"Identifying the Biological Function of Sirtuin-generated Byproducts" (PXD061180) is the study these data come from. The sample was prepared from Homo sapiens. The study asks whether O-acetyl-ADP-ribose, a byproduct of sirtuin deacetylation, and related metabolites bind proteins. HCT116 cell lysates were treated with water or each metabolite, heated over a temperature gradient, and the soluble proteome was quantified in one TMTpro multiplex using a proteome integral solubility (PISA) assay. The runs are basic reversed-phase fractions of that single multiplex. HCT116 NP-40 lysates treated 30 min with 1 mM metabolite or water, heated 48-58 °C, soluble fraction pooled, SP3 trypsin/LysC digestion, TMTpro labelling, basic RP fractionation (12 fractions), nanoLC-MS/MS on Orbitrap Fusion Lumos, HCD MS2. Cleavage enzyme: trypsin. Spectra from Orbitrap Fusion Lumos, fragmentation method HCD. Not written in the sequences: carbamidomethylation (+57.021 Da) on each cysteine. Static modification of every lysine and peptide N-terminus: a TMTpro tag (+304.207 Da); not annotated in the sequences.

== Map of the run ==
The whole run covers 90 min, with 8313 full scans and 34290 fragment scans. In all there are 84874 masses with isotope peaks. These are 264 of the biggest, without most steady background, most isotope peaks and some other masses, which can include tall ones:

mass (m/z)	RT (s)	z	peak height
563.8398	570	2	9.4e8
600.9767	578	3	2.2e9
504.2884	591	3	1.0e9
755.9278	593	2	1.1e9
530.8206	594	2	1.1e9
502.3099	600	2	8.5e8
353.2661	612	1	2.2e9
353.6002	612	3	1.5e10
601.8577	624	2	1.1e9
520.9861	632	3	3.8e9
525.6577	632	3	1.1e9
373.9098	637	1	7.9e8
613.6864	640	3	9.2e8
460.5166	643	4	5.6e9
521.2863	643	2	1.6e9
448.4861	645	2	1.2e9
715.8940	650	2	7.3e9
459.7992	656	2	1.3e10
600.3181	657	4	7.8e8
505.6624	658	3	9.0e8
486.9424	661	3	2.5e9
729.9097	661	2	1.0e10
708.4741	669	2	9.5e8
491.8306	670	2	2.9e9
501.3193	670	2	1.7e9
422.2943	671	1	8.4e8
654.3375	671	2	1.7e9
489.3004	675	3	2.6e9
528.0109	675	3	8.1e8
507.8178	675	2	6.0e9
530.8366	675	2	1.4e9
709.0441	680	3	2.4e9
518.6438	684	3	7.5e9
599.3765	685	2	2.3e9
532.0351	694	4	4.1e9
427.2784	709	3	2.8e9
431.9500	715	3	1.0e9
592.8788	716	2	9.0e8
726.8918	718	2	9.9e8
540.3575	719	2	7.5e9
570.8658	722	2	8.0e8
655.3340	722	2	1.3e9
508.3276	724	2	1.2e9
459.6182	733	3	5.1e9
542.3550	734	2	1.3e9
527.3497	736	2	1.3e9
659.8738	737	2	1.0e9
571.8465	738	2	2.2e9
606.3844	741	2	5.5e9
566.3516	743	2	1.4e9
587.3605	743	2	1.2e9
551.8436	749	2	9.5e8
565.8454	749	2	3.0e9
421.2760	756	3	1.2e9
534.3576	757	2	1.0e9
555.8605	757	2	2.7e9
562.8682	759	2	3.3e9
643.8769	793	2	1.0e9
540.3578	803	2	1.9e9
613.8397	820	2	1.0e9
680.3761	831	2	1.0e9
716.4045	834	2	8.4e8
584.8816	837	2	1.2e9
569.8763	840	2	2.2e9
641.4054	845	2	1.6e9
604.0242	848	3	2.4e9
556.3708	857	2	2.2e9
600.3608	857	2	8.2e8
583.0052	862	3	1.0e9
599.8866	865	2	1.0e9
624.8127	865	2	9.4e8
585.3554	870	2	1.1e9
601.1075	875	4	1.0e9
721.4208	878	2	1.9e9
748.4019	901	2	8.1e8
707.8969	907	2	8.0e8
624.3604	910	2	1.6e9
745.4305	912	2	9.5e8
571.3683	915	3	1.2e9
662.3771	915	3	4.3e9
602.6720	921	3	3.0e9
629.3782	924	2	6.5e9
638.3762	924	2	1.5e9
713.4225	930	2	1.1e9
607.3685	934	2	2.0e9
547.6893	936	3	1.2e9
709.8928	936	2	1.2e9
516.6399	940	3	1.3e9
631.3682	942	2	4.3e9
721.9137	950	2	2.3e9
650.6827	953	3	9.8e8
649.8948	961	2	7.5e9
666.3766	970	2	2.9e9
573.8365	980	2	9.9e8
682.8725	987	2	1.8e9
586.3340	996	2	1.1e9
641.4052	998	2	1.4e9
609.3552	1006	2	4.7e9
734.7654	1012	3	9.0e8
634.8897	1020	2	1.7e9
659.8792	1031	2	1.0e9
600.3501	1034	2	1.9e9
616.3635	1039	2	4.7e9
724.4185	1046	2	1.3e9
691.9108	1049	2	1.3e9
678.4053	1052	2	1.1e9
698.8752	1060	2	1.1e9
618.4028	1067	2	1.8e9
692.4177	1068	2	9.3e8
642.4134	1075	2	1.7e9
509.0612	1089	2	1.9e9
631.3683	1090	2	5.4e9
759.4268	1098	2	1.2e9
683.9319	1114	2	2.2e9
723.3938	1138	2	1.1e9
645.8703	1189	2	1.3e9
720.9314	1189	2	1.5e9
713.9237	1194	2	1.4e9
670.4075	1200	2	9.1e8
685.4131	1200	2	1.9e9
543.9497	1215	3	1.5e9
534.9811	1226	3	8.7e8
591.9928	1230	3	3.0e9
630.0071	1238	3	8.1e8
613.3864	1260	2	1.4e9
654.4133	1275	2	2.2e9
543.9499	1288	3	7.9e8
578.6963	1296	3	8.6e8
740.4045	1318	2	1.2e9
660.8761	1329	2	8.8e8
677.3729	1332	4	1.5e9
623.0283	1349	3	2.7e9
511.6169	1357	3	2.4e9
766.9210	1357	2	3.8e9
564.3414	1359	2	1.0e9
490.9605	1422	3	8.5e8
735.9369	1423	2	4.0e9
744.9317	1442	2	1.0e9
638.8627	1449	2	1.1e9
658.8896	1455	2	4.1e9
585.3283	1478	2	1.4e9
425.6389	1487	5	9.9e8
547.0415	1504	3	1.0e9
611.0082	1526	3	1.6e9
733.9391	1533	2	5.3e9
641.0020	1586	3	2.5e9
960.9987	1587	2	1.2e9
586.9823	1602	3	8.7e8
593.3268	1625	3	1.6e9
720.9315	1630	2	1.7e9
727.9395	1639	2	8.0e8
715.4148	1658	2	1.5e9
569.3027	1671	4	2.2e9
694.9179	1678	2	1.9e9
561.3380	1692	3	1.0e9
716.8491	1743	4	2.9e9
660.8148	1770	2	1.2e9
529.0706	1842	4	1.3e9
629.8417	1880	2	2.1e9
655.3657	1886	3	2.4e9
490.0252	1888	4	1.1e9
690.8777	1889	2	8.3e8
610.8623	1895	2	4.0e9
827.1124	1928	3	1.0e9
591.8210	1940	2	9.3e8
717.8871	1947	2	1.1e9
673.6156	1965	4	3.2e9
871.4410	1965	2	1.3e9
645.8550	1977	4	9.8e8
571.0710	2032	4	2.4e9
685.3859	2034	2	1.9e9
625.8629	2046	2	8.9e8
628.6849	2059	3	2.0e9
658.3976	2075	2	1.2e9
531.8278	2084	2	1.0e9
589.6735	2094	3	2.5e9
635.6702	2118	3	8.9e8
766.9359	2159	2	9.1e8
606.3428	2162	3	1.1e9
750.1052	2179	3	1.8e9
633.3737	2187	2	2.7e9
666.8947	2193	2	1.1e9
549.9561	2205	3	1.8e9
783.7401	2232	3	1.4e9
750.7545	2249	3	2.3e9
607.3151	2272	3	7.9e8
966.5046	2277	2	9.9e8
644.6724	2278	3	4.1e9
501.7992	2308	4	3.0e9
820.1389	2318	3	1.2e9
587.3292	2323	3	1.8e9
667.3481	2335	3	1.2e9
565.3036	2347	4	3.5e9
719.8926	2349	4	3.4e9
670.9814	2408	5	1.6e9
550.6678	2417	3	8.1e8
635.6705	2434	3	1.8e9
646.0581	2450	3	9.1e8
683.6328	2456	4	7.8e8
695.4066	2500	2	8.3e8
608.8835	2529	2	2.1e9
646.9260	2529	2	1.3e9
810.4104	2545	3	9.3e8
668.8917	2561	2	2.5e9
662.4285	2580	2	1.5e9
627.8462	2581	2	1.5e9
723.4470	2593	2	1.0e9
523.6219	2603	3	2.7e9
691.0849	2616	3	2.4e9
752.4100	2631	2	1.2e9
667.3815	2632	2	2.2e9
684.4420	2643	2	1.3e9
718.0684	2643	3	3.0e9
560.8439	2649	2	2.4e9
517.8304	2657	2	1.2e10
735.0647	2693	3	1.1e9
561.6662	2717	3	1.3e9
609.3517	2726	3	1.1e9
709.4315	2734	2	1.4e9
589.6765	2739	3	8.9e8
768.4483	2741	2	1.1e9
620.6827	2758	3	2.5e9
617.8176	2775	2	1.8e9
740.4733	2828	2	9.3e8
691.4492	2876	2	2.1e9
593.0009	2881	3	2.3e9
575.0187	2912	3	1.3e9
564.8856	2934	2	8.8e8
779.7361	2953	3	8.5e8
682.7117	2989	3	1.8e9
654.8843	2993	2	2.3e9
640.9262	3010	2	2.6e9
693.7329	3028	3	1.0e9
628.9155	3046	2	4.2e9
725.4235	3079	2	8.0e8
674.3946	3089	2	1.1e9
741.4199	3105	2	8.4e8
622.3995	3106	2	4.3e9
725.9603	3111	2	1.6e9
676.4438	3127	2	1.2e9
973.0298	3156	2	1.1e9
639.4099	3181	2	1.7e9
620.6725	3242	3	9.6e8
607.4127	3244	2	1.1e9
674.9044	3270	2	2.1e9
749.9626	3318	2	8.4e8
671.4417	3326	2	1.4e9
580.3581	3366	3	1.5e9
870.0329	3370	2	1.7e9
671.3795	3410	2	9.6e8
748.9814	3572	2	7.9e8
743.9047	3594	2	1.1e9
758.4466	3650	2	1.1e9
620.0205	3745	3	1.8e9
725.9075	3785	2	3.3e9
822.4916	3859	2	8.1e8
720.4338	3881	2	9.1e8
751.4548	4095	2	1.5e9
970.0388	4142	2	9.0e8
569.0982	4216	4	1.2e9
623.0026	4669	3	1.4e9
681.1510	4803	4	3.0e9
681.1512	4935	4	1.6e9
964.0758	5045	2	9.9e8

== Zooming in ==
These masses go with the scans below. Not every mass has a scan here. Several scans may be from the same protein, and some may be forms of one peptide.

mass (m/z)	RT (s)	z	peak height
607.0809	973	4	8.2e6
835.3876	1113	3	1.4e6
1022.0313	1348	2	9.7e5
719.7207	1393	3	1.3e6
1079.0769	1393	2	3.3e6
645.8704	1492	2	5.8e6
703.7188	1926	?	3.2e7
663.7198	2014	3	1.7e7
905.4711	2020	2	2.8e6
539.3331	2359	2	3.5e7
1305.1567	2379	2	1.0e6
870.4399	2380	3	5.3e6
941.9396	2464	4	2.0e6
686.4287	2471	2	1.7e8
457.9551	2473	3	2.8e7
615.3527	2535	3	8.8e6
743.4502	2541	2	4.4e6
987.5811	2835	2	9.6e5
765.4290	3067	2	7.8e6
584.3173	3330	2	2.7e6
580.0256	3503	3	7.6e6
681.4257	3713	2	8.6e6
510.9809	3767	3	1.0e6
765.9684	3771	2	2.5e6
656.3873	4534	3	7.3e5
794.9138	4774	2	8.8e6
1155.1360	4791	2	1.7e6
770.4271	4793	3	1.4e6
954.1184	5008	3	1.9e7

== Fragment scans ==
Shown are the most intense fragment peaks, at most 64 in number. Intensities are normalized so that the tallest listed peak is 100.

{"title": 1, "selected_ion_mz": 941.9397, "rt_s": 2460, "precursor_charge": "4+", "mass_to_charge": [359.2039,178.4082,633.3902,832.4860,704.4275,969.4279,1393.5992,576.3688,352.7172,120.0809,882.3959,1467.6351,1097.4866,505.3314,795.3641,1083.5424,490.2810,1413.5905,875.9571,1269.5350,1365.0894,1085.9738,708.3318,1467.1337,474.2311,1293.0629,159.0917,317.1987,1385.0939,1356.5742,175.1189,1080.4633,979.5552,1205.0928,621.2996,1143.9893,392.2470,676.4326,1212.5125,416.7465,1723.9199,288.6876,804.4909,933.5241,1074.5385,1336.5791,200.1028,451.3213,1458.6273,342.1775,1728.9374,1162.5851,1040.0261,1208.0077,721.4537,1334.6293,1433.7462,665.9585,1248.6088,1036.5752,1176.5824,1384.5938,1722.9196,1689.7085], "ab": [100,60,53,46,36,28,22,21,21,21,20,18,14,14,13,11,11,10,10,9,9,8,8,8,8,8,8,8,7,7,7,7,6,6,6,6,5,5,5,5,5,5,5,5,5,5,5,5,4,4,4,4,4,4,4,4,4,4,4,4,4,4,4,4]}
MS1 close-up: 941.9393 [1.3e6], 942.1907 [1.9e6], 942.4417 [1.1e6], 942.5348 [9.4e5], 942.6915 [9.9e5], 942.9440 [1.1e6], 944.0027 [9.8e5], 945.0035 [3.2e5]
Rank 1: SLAGAQFGGSGLEDRPSSGSWGSGDQSSSSFDPSR
Confidence: almost certain, 99%
Annotated peaks: Imm-F at 120.0809, Imm-W at 159.0917, y1 at 175.1189, internal AQ at 200.1028, y3-NH3 at 342.1775, y3 at 359.2039, b1 at 392.2470, y4 at 474.2311, b2 at 505.3314, b3 at 576.3688, y5 at 621.2996, b4 at 633.3902, a5 at 676.4326, b5 at 704.4275, y6 at 708.3318, y7 at 795.3641, a6 at 804.4909, b6 at 832.4860, b15^2 at 875.9571, y8 at 882.3959, y9 at 969.4279, b7 at 979.5552, b8 at 1036.5752, b19^2 at 1040.0261, b20-H2O^2 at 1074.5385, y10-NH3 at 1080.4633, b20^2 at 1083.5424, y21^2 at 1085.9738, y10 at 1097.4866, b21^2 at 1176.5824, b22^2 at 1205.0928, y23^2 at 1208.0077, y11 at 1212.5125, b23^2 at 1248.6088, y12 at 1269.5350, y25^2 at 1293.0629, b25^2 at 1334.6293, y26^2 at 1336.5791, y13 at 1356.5742, y27^2 at 1365.0894, y28-H2O^2 at 1384.5938, y28-NH3^2 at 1385.0939, y28^2 at 1393.5992, y14 at 1413.5905, y29-NH3^2 at 1458.6273, y29^2 at 1467.1337, y29^2 M+1 at 1467.6351

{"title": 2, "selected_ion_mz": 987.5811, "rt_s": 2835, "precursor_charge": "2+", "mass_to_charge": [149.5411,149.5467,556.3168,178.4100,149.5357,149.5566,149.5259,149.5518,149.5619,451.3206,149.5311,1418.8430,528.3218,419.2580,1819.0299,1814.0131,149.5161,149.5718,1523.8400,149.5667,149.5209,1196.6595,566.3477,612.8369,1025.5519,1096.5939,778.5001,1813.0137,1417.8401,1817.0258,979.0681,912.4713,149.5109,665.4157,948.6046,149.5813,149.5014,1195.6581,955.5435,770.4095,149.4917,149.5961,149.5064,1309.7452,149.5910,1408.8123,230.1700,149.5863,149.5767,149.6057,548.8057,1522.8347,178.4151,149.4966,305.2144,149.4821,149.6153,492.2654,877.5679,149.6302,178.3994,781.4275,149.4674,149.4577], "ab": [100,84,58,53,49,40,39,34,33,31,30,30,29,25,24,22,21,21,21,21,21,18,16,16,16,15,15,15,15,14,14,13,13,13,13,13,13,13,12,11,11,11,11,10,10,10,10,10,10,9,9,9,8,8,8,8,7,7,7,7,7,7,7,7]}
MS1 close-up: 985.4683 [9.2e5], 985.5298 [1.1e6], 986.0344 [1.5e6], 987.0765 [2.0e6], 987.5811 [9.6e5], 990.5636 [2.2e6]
Rank 1: NHPQMIAVLVDK picked at isotope +1
Confidence: almost certain, 99%
Annotated peaks: cleaved tag at 305.2144, b1 at 419.2580, y1 at 451.3206, a2 at 528.3218, b2 at 556.3168, y2 at 566.3477, y3 at 665.4157, y4 at 778.5001, b4 at 781.4275, y5 at 877.5679, b5 at 912.4713, y6 at 948.6046, b6 at 1025.5519, b7 at 1096.5939, b8 at 1195.6581, b8 M+1 at 1196.6595, y10 at 1417.8401, y10 M+1 at 1418.8430, b11 at 1522.8347, b11 M+1 at 1523.8400

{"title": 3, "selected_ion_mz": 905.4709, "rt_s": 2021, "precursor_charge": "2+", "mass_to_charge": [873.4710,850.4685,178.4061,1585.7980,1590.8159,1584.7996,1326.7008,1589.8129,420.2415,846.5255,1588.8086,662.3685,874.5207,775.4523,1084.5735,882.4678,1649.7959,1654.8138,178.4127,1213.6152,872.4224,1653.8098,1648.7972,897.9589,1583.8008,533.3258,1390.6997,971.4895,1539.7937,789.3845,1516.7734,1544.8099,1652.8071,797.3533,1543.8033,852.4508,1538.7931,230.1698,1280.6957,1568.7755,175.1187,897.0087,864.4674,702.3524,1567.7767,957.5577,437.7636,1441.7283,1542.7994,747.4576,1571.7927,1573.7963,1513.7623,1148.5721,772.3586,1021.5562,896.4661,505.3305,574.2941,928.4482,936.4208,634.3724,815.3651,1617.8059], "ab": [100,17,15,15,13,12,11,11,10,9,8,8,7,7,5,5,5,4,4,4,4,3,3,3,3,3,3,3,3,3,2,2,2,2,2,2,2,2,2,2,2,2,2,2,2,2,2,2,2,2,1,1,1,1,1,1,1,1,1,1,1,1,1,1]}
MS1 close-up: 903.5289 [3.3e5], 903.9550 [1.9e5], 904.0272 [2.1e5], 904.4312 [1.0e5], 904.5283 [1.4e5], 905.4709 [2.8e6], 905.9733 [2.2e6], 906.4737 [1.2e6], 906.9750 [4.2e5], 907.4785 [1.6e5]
Rank 1: DIELVM(ox)SQANVS(fo)R
Confidence: highly likely, 85%
Annotated peaks: y1 at 175.1187, b1 at 420.2415, a2 at 505.3305, b2 at 533.3258, y5 at 574.2941, a3 at 634.3724, b3 at 662.3685, y6 at 702.3524, a4 at 747.4576, y7-NH3 at 772.3586, b4 at 775.4523, y7 at 789.3845, a5 at 846.5255, y8-CH4SO at 872.4224, p-CH4SO^2 at 873.4710, b5 at 874.5207, p-H2O^2 at 896.4661, y8 at 936.4208, b6-CH4SO at 957.5577, y9-CH4SO at 971.4895, b6 at 1021.5562, y10-CH4SO at 1084.5735, y10 at 1148.5721, y11-CH4SO at 1213.6152, y12-CH4SO at 1326.7008, y12 at 1390.6997, b12-H2O at 1617.8059

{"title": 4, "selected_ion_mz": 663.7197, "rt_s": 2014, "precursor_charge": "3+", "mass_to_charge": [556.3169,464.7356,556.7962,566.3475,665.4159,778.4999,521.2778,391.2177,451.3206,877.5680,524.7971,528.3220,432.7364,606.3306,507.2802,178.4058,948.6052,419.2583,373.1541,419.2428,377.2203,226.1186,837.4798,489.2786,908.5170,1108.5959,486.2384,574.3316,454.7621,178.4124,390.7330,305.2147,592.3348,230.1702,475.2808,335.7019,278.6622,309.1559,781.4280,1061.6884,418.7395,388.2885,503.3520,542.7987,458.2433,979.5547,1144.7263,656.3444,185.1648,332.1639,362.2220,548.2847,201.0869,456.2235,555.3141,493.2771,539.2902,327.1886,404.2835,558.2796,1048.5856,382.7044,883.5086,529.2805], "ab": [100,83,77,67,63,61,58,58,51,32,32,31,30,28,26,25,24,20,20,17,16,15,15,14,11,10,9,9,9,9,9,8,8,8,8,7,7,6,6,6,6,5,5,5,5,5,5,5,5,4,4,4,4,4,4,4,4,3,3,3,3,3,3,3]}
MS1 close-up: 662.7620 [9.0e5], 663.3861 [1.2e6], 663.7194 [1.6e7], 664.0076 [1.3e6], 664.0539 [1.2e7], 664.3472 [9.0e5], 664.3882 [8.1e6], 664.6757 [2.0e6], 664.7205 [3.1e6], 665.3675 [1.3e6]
Rank 1: NHPQM(ox)IAVLVDK
Confidence: almost certain, 99%
Annotated peaks: internal PQ at 226.1186, b2^2 at 278.6622, cleaved tag at 305.2147, b3^2 at 327.1886, internal M(ox)IA at 332.1639, internal PQM(ox) at 373.1541, b4-NH3^2 at 382.7044, b4^2 at 391.2177, b1 at 419.2583, y1 at 451.3206, b5-NH3^2 at 456.2235, b5^2 at 464.7356, internal PQM(ox)I at 486.2384, b6^2 at 521.2778, a2 at 528.3220, b2-NH3 at 539.2902, b7-NH3^2 at 548.2847, b2 at 556.3169, b7^2 at 556.7962, y2 at 566.3475, b8^2 at 606.3306, internal PQM(ox)IAV at 656.3444, y3 at 665.4159, y4 at 778.4999, b4 at 781.4280, y5 at 877.5680, y6 at 948.6052, b7-CH4SO at 1048.5856, y7 at 1061.6884, y8-CH4SO at 1144.7263

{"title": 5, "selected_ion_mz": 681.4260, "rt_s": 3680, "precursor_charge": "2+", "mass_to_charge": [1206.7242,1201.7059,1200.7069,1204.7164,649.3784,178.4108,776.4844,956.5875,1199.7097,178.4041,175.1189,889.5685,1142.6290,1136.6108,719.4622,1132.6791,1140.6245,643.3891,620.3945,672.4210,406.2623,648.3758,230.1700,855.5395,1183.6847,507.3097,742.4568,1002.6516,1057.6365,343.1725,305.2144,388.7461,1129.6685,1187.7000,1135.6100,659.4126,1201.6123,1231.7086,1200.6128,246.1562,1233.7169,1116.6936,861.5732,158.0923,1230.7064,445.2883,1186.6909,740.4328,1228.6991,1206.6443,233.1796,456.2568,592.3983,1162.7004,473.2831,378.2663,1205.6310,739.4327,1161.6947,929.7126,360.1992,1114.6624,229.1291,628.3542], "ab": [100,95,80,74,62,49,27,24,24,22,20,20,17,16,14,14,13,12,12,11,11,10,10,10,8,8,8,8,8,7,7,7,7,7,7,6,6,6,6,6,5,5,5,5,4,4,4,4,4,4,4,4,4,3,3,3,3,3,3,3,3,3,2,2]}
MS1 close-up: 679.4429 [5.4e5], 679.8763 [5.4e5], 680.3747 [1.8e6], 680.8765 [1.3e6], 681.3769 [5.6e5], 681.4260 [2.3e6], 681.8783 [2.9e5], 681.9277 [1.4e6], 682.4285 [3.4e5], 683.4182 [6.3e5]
Rank 1: TTLVGLLNAR
Confidence: almost certain, 99%
Annotated peaks: y1-NH3 at 158.0923, y1 at 175.1189, y2-NH3 at 229.1291, y2 at 246.1562, cleaved tag at 305.2144, y3-NH3 at 343.1725, y3 at 360.1992, a1 at 378.2663, b1 at 406.2623, y4-NH3 at 456.2568, y4 at 473.2831, b2 at 507.3097, a3 at 592.3983, b3 at 620.3945, y6 at 643.3891, p-H2O^2 at 672.4210, b4 at 719.4622, y7 at 742.4568, b5 at 776.4844, y8 at 855.5395, a6 at 861.5732, b6 at 889.5685, y9 at 956.5875, b7 at 1002.6516, b8 at 1116.6936

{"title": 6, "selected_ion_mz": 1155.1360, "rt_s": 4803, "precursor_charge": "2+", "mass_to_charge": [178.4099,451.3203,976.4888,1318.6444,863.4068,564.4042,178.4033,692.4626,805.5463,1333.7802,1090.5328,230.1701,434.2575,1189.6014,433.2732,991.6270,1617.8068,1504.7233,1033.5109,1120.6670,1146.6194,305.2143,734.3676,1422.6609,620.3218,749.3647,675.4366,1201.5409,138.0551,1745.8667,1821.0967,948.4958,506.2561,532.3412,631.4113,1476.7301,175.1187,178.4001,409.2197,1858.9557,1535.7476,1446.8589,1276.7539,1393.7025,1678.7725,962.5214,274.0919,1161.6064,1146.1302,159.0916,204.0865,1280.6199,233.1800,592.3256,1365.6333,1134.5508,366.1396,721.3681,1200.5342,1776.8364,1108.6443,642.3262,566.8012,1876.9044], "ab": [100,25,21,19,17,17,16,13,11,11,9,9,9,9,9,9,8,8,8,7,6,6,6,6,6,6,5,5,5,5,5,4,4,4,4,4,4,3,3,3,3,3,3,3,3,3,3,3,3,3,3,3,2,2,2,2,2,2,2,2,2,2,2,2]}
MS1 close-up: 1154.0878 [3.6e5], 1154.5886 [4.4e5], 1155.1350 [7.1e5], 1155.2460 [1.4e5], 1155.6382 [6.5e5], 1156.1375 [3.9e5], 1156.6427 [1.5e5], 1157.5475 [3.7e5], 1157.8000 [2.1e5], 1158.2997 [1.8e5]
Rank 1: EGEENIGGVEWLQIK
Confidence: almost certain, 99%
Annotated peaks: Imm-W at 159.0916, cleaved tag at 305.2143, b1 at 434.2575, y1 at 451.3203, y2 at 564.4042, a3 at 592.3256, b3 at 620.3218, y3-NH3 at 675.4366, y3 at 692.4626, a4 at 721.3681, b4 at 749.3647, y4 at 805.5463, b5 at 863.4068, a6 at 948.4958, b6 at 976.4888, y5 at 991.6270, b7 at 1033.5109, b8 at 1090.5328, y6 at 1120.6670, p-H2O^2 at 1146.1302, p-NH3^2 at 1146.6194, a9 at 1161.6064, b9 at 1189.6014, y8 at 1276.7539, b10 at 1318.6444, y9 at 1333.7802, y10 at 1446.8589, a11 at 1476.7301, b11 at 1504.7233, b12 at 1617.8068, b13 at 1745.8667, b14 at 1858.9557

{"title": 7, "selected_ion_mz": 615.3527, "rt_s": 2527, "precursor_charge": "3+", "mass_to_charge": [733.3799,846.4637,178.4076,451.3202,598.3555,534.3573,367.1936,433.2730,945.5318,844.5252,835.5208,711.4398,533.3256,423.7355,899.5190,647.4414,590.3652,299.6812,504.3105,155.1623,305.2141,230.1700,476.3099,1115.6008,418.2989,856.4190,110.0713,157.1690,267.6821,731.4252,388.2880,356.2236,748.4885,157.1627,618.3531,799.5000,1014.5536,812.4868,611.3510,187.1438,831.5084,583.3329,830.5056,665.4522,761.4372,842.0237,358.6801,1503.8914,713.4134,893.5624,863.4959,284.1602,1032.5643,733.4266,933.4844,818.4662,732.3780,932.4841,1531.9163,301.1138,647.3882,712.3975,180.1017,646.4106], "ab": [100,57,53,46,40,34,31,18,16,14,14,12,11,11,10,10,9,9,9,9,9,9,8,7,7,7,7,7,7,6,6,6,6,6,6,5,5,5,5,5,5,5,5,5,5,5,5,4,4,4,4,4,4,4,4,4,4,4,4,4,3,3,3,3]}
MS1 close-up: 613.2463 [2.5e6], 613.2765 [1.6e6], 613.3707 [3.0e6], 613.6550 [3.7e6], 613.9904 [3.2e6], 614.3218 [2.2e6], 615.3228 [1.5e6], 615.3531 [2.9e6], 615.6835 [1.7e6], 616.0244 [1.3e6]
Rank 1: QANDLVSTLM(ox)K
Confidence: almost certain, 99%
Annotated peaks: y2-CH4SO^2 at 267.6821, y2^2 at 299.6812, internal AND at 301.1138, cleaved tag at 305.2141, y3^2 at 356.2236, b1 at 433.2730, y1 at 451.3202, b2 at 504.3105, y2-CH4SO at 534.3573, y2 at 598.3555, b3 at 618.3531, y3-CH4SO at 647.4414, y3 at 711.4398, b4 at 733.3799, y4-CH4SO at 748.4885, y4 at 812.4868, a5 at 818.4662, y5-CH4SO at 835.5208, b5 at 846.4637, y5 at 899.5190, b6 at 945.5318, b7-H2O at 1014.5536, b7 at 1032.5643, b8-H2O at 1115.6008

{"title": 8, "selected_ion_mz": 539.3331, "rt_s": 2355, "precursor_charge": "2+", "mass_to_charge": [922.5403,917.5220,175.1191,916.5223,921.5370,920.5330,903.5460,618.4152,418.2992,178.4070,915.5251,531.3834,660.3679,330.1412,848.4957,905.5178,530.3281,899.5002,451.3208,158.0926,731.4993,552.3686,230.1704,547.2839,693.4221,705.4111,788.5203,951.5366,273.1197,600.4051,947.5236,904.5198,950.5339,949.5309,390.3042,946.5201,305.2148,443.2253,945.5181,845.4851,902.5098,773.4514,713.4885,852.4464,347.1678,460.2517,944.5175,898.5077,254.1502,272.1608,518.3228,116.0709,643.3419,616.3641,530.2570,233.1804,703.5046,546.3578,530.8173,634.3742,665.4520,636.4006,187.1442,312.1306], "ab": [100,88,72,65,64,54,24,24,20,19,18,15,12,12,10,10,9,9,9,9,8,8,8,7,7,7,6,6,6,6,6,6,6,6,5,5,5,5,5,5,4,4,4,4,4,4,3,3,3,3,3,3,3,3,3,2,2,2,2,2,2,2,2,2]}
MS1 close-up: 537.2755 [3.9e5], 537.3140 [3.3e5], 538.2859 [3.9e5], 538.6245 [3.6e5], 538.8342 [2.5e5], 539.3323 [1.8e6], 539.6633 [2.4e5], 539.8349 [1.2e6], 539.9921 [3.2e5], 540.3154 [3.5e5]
Rank 1: LLSLGDR
Confidence: almost certain, 99%
Annotated peaks: y1-NH3 at 158.0926, y1 at 175.1191, y2-NH3 at 273.1197, cleaved tag at 305.2148, y3-NH3 at 330.1412, y3 at 347.1678, a1 at 390.3042, b1 at 418.2992, y4-NH3 at 443.2253, y4 at 460.2517, y5-NH3 at 530.2570, p-H2O^2 at 530.3281, p-NH3^2 at 530.8173, b2 at 531.3834, y5 at 547.2839, b3-H2O at 600.4051, b3 at 618.4152, y6-NH3 at 643.3419, y6 at 660.3679, a4 at 703.5046, b4-H2O at 713.4885, b4 at 731.4993, b5 at 788.5203, b6 at 903.5460

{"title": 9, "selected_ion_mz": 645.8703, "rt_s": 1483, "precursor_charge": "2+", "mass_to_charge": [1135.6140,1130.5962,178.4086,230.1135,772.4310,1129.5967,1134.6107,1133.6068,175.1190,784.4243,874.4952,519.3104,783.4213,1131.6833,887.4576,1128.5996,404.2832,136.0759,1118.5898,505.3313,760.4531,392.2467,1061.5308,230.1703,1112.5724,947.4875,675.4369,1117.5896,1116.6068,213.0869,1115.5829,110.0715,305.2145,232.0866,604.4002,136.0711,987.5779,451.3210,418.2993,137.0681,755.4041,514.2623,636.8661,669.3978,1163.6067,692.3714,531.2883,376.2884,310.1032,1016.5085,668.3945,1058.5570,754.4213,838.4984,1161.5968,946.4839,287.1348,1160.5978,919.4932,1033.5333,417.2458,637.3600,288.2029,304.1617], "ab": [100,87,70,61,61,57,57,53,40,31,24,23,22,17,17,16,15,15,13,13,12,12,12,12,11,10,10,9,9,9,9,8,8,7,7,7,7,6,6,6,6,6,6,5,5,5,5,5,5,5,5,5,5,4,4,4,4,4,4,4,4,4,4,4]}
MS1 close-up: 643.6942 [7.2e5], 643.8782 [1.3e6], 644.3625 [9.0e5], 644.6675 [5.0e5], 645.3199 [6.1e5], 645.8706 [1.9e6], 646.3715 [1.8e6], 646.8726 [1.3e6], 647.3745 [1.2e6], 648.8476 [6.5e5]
Rank 1: VDQLNLER
Confidence: almost certain, 99%
Annotated peaks: y1 at 175.1190, y2-NH3 at 287.1348, y2 at 304.1617, cleaved tag at 305.2145, a1 at 376.2884, b1 at 404.2832, y3 at 417.2458, y4-NH3 at 514.2623, b2 at 519.3104, y4 at 531.2883, p-H2O^2 at 636.8661, p-NH3^2 at 637.3600, y6-H2O at 754.4213, y6-NH3 at 755.4041, b4 at 760.4531, y6 at 772.4310, b5 at 874.4952, y7 at 887.4576, b6 at 987.5779

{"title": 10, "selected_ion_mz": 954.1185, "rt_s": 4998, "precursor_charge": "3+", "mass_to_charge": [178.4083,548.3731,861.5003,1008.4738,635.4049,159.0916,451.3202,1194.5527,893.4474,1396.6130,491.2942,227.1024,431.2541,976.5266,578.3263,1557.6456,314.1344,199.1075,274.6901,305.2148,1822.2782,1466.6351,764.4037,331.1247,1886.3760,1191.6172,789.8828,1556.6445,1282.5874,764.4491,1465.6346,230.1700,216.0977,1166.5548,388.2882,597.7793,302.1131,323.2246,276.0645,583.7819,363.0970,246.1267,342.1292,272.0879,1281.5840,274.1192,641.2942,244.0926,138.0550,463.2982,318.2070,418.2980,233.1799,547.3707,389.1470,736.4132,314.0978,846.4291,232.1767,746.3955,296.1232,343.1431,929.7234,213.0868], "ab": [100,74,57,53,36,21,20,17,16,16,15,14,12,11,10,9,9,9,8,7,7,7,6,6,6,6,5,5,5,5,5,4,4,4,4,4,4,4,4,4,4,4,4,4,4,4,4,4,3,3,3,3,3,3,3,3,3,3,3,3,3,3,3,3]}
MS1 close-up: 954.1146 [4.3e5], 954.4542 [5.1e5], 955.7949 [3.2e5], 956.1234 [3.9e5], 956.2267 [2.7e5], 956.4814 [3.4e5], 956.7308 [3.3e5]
Rank 1: WSWEDWSDCLSQDPESPK
Confidence: almost certain, 99%
Annotated peaks: Imm-W at 159.0916, internal PE-CO at 199.1075, internal DP at 213.0868, internal SQ at 216.0977, internal PE at 227.1024, internal QD at 244.0926, internal SW at 274.1192, y2^2 at 274.6901, internal DC at 276.0645, internal PES-H2O at 296.1232, internal DW at 302.1131, cleaved tag at 305.2148, internal PES at 314.1344, y3^2 at 318.2070, internal SQD at 331.1247, internal DPE at 342.1292, internal SDC at 363.0970, internal DWS at 389.1470, y5^2 at 431.2541, y1 at 451.3202, a1 at 463.2982, b1 at 491.2942, y2 at 548.3731, b2 at 578.3263, y3 at 635.4049, a3 at 736.4132, b3-H2O at 746.3955, b3 at 764.4037, y4 at 764.4491, y5 at 861.5003, b4 at 893.4474, y6 at 976.5266, b5 at 1008.4738, a6 at 1166.5548, y8 at 1191.6172, b6 at 1194.5527, b7 at 1281.5840, b7 M+1 at 1282.5874, b8 at 1396.6130, b9 at 1556.6445, b9 M+1 at 1557.6456

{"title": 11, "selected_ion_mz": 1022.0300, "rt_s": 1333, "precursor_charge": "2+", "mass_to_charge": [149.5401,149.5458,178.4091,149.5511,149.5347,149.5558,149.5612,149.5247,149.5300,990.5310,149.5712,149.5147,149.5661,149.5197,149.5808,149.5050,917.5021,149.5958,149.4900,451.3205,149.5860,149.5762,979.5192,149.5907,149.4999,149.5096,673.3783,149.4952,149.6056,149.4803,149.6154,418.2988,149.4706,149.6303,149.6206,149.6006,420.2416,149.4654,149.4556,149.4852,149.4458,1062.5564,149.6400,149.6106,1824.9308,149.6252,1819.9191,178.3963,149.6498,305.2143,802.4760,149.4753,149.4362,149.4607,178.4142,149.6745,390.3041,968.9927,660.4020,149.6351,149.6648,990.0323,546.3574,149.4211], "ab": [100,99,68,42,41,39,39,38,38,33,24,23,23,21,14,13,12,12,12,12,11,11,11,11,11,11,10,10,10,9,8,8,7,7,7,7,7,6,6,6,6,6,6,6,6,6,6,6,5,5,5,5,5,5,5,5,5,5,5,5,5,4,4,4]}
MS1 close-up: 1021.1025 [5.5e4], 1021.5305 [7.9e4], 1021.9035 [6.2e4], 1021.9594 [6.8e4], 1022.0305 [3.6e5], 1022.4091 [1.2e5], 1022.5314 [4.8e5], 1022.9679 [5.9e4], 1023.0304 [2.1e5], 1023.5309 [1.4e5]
Rank 1: LQNAADM(ox)PANMDK
Confidence: highly likely, 85%
Annotated peaks: cleaved tag at 305.2143, a1 at 390.3041, b1 at 418.2988, y1 at 451.3205, b2 at 546.3574, b3 at 660.4020, b5 at 802.4760, b6 at 917.5021, y6 at 979.5192, p-CH4SO^2 at 990.0323, y7-CH4SO at 1062.5564

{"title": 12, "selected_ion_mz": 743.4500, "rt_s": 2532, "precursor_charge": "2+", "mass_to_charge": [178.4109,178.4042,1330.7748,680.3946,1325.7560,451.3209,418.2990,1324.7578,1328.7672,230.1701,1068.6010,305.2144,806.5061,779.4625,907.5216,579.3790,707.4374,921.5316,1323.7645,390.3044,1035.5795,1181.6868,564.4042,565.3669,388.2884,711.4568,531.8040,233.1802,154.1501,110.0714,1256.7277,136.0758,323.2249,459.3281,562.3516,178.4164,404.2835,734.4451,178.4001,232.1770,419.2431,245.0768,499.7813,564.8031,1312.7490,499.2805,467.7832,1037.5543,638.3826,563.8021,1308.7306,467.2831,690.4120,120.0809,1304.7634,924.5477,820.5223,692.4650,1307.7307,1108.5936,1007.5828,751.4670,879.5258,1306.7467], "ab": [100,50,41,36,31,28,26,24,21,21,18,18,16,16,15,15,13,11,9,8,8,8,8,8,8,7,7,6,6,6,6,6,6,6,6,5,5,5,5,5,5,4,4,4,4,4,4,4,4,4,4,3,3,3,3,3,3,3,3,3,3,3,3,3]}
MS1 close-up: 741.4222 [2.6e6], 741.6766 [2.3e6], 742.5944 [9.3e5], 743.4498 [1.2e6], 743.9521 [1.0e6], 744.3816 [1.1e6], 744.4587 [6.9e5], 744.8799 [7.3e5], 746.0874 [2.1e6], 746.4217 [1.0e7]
Rank 1: IFDLQNK
Confidence: highly likely, 85%
Annotated peaks: Imm-F at 120.0809, cleaved tag at 305.2144, a1 at 390.3044, b1 at 418.2990, y1 at 451.3209, b2 at 565.3669, b3 at 680.3946, p-H2O^2 at 734.4451, y4 at 806.5061, b5 at 921.5316, a6 at 1007.5828, b6 at 1035.5795, y6 at 1068.6010

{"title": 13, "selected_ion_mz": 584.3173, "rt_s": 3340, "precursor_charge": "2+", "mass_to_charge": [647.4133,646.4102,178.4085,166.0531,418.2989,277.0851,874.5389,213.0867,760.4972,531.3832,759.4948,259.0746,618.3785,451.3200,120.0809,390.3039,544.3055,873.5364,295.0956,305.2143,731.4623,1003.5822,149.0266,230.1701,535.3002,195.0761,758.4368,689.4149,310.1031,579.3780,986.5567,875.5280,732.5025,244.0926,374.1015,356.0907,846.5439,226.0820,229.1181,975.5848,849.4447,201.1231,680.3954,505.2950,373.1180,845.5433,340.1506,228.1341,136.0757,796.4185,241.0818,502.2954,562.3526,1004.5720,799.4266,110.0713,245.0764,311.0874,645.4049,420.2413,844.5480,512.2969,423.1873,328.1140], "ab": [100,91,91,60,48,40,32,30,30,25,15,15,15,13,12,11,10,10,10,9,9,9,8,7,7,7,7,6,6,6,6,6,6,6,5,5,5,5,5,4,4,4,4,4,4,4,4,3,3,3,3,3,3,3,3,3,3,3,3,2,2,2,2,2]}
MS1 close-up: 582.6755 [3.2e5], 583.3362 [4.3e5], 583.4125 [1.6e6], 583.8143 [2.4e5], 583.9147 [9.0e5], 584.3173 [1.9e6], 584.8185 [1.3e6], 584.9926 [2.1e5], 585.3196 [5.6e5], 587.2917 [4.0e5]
Rank 1: LLDLNEM(ox)
Confidence: almost certain, 99%
Annotated peaks: y1 at 166.0531, y2-H2O at 277.0851, y2 at 295.0956, cleaved tag at 305.2143, a1 at 390.3039, b1 at 418.2989, b2 at 531.3832, b3 at 646.4102, b4 at 759.4948, a5 at 845.5433, b5 at 873.5364

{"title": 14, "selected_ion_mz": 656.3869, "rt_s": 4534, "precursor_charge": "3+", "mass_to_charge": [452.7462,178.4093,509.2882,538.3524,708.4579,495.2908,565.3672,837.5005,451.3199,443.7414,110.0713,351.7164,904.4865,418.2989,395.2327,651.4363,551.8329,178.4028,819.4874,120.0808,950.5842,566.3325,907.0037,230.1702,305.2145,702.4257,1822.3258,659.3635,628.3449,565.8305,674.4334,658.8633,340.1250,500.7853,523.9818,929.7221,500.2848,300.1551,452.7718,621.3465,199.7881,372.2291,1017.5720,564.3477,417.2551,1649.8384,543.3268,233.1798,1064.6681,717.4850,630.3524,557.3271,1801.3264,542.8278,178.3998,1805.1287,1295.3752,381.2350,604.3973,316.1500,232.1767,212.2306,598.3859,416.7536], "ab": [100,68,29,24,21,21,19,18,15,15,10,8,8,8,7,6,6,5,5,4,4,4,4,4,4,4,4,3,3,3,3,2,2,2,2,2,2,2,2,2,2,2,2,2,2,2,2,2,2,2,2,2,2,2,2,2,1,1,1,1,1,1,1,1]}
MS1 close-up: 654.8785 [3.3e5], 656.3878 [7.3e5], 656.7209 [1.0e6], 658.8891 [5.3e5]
Rank 1: LFHSDLIEGLSK
Confidence: almost certain, 99%
Annotated peaks: Imm-H at 110.0713, Imm-F at 120.0808, internal IEG at 300.1551, cleaved tag at 305.2145, internal SDL at 316.1500, internal HSD at 340.1250, b3^2 at 351.7164, b4^2 at 395.2327, b1 at 418.2989, b5-H2O^2 at 443.7414, y1 at 451.3199, b5^2 at 452.7462, b6-H2O^2 at 500.2848, b6-H2O^2 M+1 at 500.7853, b6^2 at 509.2882, y2 at 538.3524, b2 at 565.3672, b7^2 at 565.8305, b7^2 M+1 at 566.3325, b8-H2O^2 at 621.3465, b8^2 at 630.3524, y3 at 651.4363, b9^2 at 658.8633, b9^2 M+1 at 659.3635, a3 at 674.4334, b3 at 702.4257, y4 at 708.4579, y5-H2O at 819.4874, y5 at 837.5005, b5 at 904.4865, y6 at 950.5842, b6 at 1017.5720

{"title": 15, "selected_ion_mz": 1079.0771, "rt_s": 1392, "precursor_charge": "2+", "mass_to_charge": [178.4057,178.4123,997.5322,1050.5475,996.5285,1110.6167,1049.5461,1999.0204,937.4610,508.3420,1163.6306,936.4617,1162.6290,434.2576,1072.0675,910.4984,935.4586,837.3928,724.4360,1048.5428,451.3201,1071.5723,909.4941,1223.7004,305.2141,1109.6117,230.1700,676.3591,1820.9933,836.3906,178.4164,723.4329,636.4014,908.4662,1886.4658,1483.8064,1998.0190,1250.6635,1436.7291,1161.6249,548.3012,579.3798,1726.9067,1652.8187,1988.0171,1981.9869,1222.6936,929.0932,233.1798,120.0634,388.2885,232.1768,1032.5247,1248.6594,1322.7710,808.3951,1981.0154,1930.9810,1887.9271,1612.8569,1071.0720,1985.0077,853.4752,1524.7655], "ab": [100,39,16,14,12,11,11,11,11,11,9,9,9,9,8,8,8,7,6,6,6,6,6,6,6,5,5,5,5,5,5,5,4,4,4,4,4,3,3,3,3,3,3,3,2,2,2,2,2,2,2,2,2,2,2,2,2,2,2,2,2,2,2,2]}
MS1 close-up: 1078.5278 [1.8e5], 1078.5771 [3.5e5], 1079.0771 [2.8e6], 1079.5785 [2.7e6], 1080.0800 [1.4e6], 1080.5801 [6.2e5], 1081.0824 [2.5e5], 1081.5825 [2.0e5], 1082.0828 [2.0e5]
Rank 1: ENQCVIISGESGAGK
Confidence: almost certain, 99%
Annotated peaks: cleaved tag at 305.2141, b1 at 434.2576, y1 at 451.3201, y2 at 508.3420, b2 at 548.3012, y3 at 579.3798, y4 at 636.4014, b3 at 676.3591, y5 at 723.4329, a4 at 808.3951, b4 at 836.3906, y7 at 909.4941, b5 at 935.4586, b5 M+1 at 936.4617, y8 at 996.5285, b6 at 1048.5428, y9 at 1109.6117, b7 at 1161.6249, y10 at 1222.6936, b8 at 1248.6594

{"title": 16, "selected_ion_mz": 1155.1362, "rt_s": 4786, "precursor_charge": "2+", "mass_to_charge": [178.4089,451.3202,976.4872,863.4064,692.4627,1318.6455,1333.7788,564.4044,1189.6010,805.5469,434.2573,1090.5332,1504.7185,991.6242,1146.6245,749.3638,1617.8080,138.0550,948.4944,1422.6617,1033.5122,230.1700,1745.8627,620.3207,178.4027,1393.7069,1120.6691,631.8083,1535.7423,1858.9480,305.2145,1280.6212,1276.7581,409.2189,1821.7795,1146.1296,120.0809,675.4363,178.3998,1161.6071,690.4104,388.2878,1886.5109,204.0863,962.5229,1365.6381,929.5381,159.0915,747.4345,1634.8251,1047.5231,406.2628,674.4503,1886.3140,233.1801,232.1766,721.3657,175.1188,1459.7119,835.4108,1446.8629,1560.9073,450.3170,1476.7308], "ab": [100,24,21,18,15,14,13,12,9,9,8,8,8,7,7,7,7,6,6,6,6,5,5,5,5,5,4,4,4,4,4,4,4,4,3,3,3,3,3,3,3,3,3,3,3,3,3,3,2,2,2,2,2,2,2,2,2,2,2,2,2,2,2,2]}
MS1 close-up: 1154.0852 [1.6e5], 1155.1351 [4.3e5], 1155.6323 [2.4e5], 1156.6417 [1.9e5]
The same precursor as scan 6 and at about the same time. Shared peaks include that scan's y2, y3, y4, y5, y6, y8, y9 and y10.
Rank 1: EGEENIGGVEWLQIK
Confidence: almost certain, 99%
Annotated peaks: Imm-W at 159.0915, cleaved tag at 305.2145, a1 at 406.2628, b1 at 434.2573, y1 at 451.3202, y2 at 564.4044, b3 at 620.3207, y3-H2O at 674.4503, y3-NH3 at 675.4363, y3 at 692.4627, a4 at 721.3657, b4 at 749.3638, y4 at 805.5469, a5 at 835.4108, b5 at 863.4064, a6 at 948.4944, b6 at 976.4872, y5 at 991.6242, b7 at 1033.5122, b8 at 1090.5332, y6 at 1120.6691, p-H2O^2 at 1146.1296, p-NH3^2 at 1146.6245, a9 at 1161.6071, b9 at 1189.6010, y8 at 1276.7581, b10 at 1318.6455, y9 at 1333.7788, y10 at 1446.8629, a11 at 1476.7308, b11 at 1504.7185, y11 at 1560.9073, b12 at 1617.8080, b13 at 1745.8627, b14 at 1858.9480

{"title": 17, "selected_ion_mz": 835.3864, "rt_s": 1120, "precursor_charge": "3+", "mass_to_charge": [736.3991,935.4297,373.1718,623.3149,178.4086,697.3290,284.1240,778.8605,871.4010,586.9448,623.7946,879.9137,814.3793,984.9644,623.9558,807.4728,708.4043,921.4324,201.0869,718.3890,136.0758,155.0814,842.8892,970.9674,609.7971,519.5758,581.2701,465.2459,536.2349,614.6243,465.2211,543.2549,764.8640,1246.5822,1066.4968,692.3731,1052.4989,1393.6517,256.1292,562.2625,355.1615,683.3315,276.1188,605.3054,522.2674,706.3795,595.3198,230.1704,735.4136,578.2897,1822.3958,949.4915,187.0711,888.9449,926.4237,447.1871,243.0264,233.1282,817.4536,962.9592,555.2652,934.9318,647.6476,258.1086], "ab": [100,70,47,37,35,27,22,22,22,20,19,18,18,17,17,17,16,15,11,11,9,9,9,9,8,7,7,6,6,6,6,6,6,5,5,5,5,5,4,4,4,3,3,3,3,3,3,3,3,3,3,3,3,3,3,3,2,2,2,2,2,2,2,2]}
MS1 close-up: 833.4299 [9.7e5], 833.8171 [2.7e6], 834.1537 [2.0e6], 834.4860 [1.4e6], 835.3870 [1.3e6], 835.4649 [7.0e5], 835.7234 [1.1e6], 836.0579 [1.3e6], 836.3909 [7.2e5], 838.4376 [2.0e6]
Rank 1: TREEECHFYAGGQVYPGEA
Confidence: almost certain, 99%
Annotated peaks: Imm-Y at 136.0758, internal PG at 155.0814, internal GE at 187.0711, y2-H2O at 201.0869, y3-H2O at 258.1086, y3 at 276.1188, internal PGE at 284.1240, y4-H2O at 355.1615, y4 at 373.1718, internal YPGE at 447.1871, y5 at 536.2349, b6^2 at 555.2652, b7^2 at 623.7946, b8^2 at 697.3290, b9^2 at 778.8605, b10^2 at 814.3793, b11^2 at 842.8892, b12^2 at 871.4010, b13-H2O^2 at 926.4237, b13^2 at 935.4297, b5 at 949.4915, b14^2 at 984.9644, b15^2 at 1066.4968, b7 at 1246.5822, b8 at 1393.6517

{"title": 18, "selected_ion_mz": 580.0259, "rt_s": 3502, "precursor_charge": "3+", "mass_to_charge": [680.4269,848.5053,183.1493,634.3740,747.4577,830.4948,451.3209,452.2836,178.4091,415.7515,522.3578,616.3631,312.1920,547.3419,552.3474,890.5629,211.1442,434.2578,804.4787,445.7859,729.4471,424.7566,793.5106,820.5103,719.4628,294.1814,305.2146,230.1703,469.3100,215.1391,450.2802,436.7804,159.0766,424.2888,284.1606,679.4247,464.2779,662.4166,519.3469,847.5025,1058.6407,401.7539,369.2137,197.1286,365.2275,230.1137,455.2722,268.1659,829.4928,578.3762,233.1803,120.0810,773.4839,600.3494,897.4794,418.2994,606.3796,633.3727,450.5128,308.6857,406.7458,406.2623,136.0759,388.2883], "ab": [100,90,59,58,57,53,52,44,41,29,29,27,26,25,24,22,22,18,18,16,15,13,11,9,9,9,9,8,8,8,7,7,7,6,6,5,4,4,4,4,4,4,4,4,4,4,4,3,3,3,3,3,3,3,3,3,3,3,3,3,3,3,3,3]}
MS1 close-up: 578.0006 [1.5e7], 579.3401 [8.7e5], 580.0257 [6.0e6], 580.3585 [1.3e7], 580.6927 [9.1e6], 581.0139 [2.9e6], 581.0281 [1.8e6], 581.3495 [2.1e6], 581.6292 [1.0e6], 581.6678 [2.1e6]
Rank 1: ELSLTPITGAK
Confidence: almost certain, 99%
Annotated peaks: internal TG at 159.0766, internal PI-CO at 183.1493, internal LT-H2O at 197.1286, internal PI at 211.1442, internal LT at 215.1391, internal TGA at 230.1137, internal LTP-H2O at 294.1814, cleaved tag at 305.2146, internal LTP at 312.1920, internal PITG at 369.2137, a1 at 406.2623, b1 at 434.2578, y6-H2O^2 at 436.7804, y6^2 at 445.7859, y1 at 451.3209, a2 at 519.3469, y2 at 522.3578, b2 at 547.3419, a3 at 606.3796, b3-H2O at 616.3631, b3 at 634.3740, y4-H2O at 662.4166, y4 at 680.4269, a4 at 719.4628, b4-H2O at 729.4471, b4 at 747.4577, y5 at 793.5106, a5 at 820.5103, b5-H2O at 830.4948, b5 at 848.5053, y6 at 890.5629, b7 at 1058.6407

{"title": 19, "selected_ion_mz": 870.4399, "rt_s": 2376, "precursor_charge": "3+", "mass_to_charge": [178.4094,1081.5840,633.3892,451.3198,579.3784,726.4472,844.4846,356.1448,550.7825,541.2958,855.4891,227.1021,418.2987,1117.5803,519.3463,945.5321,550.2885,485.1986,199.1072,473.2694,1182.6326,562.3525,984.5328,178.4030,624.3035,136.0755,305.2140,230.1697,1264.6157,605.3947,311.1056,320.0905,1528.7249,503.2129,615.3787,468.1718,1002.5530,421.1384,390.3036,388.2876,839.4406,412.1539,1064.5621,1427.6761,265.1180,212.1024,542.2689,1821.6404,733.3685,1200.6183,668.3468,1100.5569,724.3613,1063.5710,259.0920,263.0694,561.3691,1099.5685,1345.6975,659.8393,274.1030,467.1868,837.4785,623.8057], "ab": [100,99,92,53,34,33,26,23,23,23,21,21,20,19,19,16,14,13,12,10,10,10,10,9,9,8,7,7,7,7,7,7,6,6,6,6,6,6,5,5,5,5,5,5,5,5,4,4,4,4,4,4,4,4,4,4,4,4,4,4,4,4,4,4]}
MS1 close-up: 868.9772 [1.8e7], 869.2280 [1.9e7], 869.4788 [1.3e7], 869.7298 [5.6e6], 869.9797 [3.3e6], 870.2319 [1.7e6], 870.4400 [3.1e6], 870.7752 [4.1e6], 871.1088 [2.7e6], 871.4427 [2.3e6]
Rank 1: LTNPNTGDM(ox)YTPEEFQK
Confidence: almost certain, 99%
Annotated peaks: Imm-Y at 136.0755, internal TP at 199.1072, internal NP at 212.1024, internal PE at 227.1021, internal EE at 259.0920, internal DM(ox) at 263.0694, internal YT at 265.1180, internal TGD at 274.1030, cleaved tag at 305.2140, internal M(ox)Y at 311.1056, internal GDM(ox) at 320.0905, internal PEE at 356.1448, a1 at 390.3036, internal M(ox)YT at 412.1539, b1 at 418.2987, internal TGDM(ox) at 421.1384, y1 at 451.3198, internal PNTGD at 485.1986, internal PEEF at 503.2129, b2 at 519.3463, y6^2 at 541.2958, y2-H2O at 561.3691, y2-NH3 at 562.3525, y2 at 579.3784, a3 at 605.3947, b3-H2O at 615.3787, b3 at 633.3892, y3 at 726.4472, y4-H2O at 837.4785, b5 at 844.4846, y4 at 855.4891, b6 at 945.5321, y5 at 984.5328, b7 at 1002.5530, y6-H2O at 1063.5710, y6-NH3 at 1064.5621, y6 at 1081.5840, b8-H2O at 1099.5685, b8-NH3 at 1100.5569, b8 at 1117.5803, y7 at 1182.6326, b9-CH4SO at 1200.6183, b9 at 1264.6157, y8 at 1345.6975, b10 at 1427.6761, b11 at 1528.7249

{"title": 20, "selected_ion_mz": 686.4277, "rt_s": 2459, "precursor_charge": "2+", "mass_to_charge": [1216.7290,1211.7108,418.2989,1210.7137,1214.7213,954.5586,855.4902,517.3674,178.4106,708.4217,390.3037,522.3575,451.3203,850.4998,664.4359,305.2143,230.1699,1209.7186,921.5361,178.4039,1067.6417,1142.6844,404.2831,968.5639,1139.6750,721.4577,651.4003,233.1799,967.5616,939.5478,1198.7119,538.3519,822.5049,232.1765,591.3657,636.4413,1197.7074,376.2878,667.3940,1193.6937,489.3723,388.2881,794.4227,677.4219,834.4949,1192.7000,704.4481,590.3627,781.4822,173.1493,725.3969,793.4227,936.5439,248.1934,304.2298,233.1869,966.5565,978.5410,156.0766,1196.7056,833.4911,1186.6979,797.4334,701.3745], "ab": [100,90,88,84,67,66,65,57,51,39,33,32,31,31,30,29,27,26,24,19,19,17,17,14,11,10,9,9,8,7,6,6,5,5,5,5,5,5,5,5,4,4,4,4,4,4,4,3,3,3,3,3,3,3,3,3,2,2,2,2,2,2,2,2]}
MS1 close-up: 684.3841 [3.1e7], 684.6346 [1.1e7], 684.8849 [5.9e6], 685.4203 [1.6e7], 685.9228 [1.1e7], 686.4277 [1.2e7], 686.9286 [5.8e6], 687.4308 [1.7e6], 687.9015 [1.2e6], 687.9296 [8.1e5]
Rank 1: IVFGEAK
Confidence: almost certain, 99%
Annotated peaks: cleaved tag at 305.2143, a1 at 390.3037, b1 at 418.2989, y1 at 451.3203, a2 at 489.3723, b2 at 517.3674, y2 at 522.3575, a3 at 636.4413, y3 at 651.4003, b3 at 664.4359, p-H2O^2 at 677.4219, y4 at 708.4217, b4 at 721.4577, a5 at 822.5049, b5 at 850.4998, y5 at 855.4902, b6 at 921.5361, y6-H2O at 936.5439, y6 at 954.5586

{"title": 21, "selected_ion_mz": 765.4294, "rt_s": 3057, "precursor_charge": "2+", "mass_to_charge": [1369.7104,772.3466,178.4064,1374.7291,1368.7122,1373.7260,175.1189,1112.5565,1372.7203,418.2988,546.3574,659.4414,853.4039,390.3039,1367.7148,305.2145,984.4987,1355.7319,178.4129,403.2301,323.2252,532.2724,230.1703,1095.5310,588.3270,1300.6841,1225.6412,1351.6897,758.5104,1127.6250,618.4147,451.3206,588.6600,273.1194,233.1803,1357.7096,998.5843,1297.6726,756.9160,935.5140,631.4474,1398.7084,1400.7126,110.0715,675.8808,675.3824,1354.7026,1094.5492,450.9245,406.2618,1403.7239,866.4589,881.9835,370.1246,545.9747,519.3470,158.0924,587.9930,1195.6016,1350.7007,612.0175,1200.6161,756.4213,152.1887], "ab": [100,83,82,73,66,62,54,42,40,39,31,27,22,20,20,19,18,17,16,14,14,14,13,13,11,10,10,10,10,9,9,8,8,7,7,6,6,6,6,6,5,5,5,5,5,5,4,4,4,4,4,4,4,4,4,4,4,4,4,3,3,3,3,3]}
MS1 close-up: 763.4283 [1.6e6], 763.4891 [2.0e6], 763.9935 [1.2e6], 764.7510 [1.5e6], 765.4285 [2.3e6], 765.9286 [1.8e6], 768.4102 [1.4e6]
Rank 1: IQLVE(-h2o)EELDR
Confidence: about even, 45%
Also possible: IQLVEE(-h2o)ELDR [about even, 45%]
Same sequence; the site is what is uncertain.
Annotated peaks, assuming the first: y1-NH3 at 158.0924, y1 at 175.1189, y2-NH3 at 273.1194, cleaved tag at 305.2145, internal E(-h2o)EE at 370.1246, a1 at 390.3039, y3 at 403.2301, b1 at 418.2988, y4 at 532.2724, b2 at 546.3574, a3 at 631.4474, b3 at 659.4414, p-H2O^2 at 756.4213, p-NH3^2 at 756.9160, b4 at 758.5104, y6 at 772.3466, y7-H2O at 853.4039, y8 at 984.4987, b6 at 998.5843, y9-H2O at 1094.5492, y9-NH3 at 1095.5310, y9 at 1112.5565, b7 at 1127.6250, b9 at 1355.7319

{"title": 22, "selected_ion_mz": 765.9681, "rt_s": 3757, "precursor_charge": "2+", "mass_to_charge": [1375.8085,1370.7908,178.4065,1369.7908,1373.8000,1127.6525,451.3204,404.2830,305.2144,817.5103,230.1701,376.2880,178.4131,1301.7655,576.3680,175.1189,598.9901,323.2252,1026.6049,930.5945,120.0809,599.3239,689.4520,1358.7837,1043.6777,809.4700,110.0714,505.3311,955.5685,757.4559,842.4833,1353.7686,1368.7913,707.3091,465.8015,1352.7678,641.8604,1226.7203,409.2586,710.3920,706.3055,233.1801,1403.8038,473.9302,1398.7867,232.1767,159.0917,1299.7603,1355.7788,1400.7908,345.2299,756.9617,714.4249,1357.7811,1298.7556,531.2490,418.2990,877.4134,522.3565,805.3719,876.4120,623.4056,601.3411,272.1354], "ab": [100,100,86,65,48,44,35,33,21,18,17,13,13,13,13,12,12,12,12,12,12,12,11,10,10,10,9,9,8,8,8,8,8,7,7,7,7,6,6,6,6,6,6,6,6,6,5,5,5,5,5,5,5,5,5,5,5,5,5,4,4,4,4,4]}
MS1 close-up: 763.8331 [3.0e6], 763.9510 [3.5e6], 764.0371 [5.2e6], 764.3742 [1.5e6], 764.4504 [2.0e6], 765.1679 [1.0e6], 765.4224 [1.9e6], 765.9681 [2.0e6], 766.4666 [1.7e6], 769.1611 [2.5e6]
Rank 1: VTALQLLQANR
Confidence: almost certain, 99%
Annotated peaks: y1 at 175.1189, y2-NH3 at 272.1354, cleaved tag at 305.2144, a1 at 376.2880, b1 at 404.2830, b2 at 505.3311, b3 at 576.3680, y5 at 601.3411, b4 at 689.4520, y6 at 714.4249, p-H2O^2 at 756.9617, p-NH3^2 at 757.4559, b5 at 817.5103, y7 at 842.4833, b6 at 930.5945, y8 at 955.5685, y9 at 1026.6049, b7 at 1043.6777, y10 at 1127.6525

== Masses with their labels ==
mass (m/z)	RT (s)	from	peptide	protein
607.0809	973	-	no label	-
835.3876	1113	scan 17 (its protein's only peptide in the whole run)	TREEECHFYAGGQVYPGEA	PRDX4 (rests on one peptide)
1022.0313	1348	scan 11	LQNAADM(ox)PANMDK	NT5C2
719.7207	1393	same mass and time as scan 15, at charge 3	ENQCVIISGESGAGK	MYO1E (or a close relative)
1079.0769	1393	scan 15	ENQCVIISGESGAGK	MYO1E (or a close relative)
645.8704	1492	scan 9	VDQLNLER	INPPL1
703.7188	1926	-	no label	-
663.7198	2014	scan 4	NHPQM(ox)IAVLVDK	NCBP1
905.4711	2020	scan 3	DIELVM(ox)SQANVS(fo)R	NACA
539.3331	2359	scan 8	LLSLGDR	INPPL1
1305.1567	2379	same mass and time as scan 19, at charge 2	LTNPNTGDM(ox)YTPEEFQK	OTUD6B
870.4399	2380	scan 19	LTNPNTGDM(ox)YTPEEFQK	OTUD6B
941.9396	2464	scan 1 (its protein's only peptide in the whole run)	SLAGAQFGGSGLEDRPSSGSWGSGDQSSSSFDPSR	TCF3 (rests on one peptide)
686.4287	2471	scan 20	IVFGEAK	NACA (or a close relative)
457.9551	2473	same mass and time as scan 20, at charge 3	IVFGEAK	NACA (or a close relative)
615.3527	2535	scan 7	QANDLVSTLM(ox)K	MYO1E
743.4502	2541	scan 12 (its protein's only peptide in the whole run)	IFDLQNK	TAF1L (or a close relative) (rests on one peptide)
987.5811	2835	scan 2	NHPQMIAVLVDK picked at isotope +1	NCBP1
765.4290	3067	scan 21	IQLVE(-h2o)EELDR (site uncertain)	TPM3 (or a close relative)
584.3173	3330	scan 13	LLDLNEM(ox)	TPM3
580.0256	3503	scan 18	ELSLTPITGAK	WIZ
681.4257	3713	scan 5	TTLVGLLNAR	NCBP1
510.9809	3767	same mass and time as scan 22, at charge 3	VTALQLLQANR	VAT1
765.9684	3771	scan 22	VTALQLLQANR	VAT1
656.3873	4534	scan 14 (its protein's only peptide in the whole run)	LFHSDLIEGLSK	FA2H (rests on one peptide)
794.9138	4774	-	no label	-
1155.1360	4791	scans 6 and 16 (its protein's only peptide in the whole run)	EGEENIGGVEWLQIK	GTF3C6 (rests on one peptide)
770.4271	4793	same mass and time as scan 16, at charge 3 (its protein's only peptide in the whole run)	EGEENIGGVEWLQIK	GTF3C6 (rests on one peptide)
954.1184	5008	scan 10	WSWEDWSDCLSQDPESPK	NCBP1

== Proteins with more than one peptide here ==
- Scans 2, 4, 5 and 10: 3 peptides of Nuclear cap-binding protein subunit 1 (NCBP1, Q09161). These scans cover residues 87-96, 428-445 and 596-607 of its 790 residues.
- Scans 3 and 20: 2 peptides of Nascent polypeptide-associated complex subunit alpha (NACA, Q13765). These scans cover residues 121-127 and 180-192 of its 215 residues. 1 of the peptides could also come from a close relative.
- Scans 7 and 15: 2 peptides of Unconventional myosin-Ie (MYO1E, Q12965). These scans cover residues 104-118 and 568-578 of its 1108 residues. 1 of the peptides could also come from a close relative.
- Scans 8 and 9: 2 peptides of Phosphatidylinositol 3,4,5-trisphosphate 5-phosphatase 2 (INPPL1, O15357). These scans cover residues 582-588 and 634-641 of its 1258 residues.
- Scans 13 and 21: 2 peptides of Isoform 2 of Tropomyosin alpha-3 chain (TPM3, P06753-2). These scans cover residues 56-65 and 242-248 of its 248 residues. 1 of the peptides could also come from a close relative.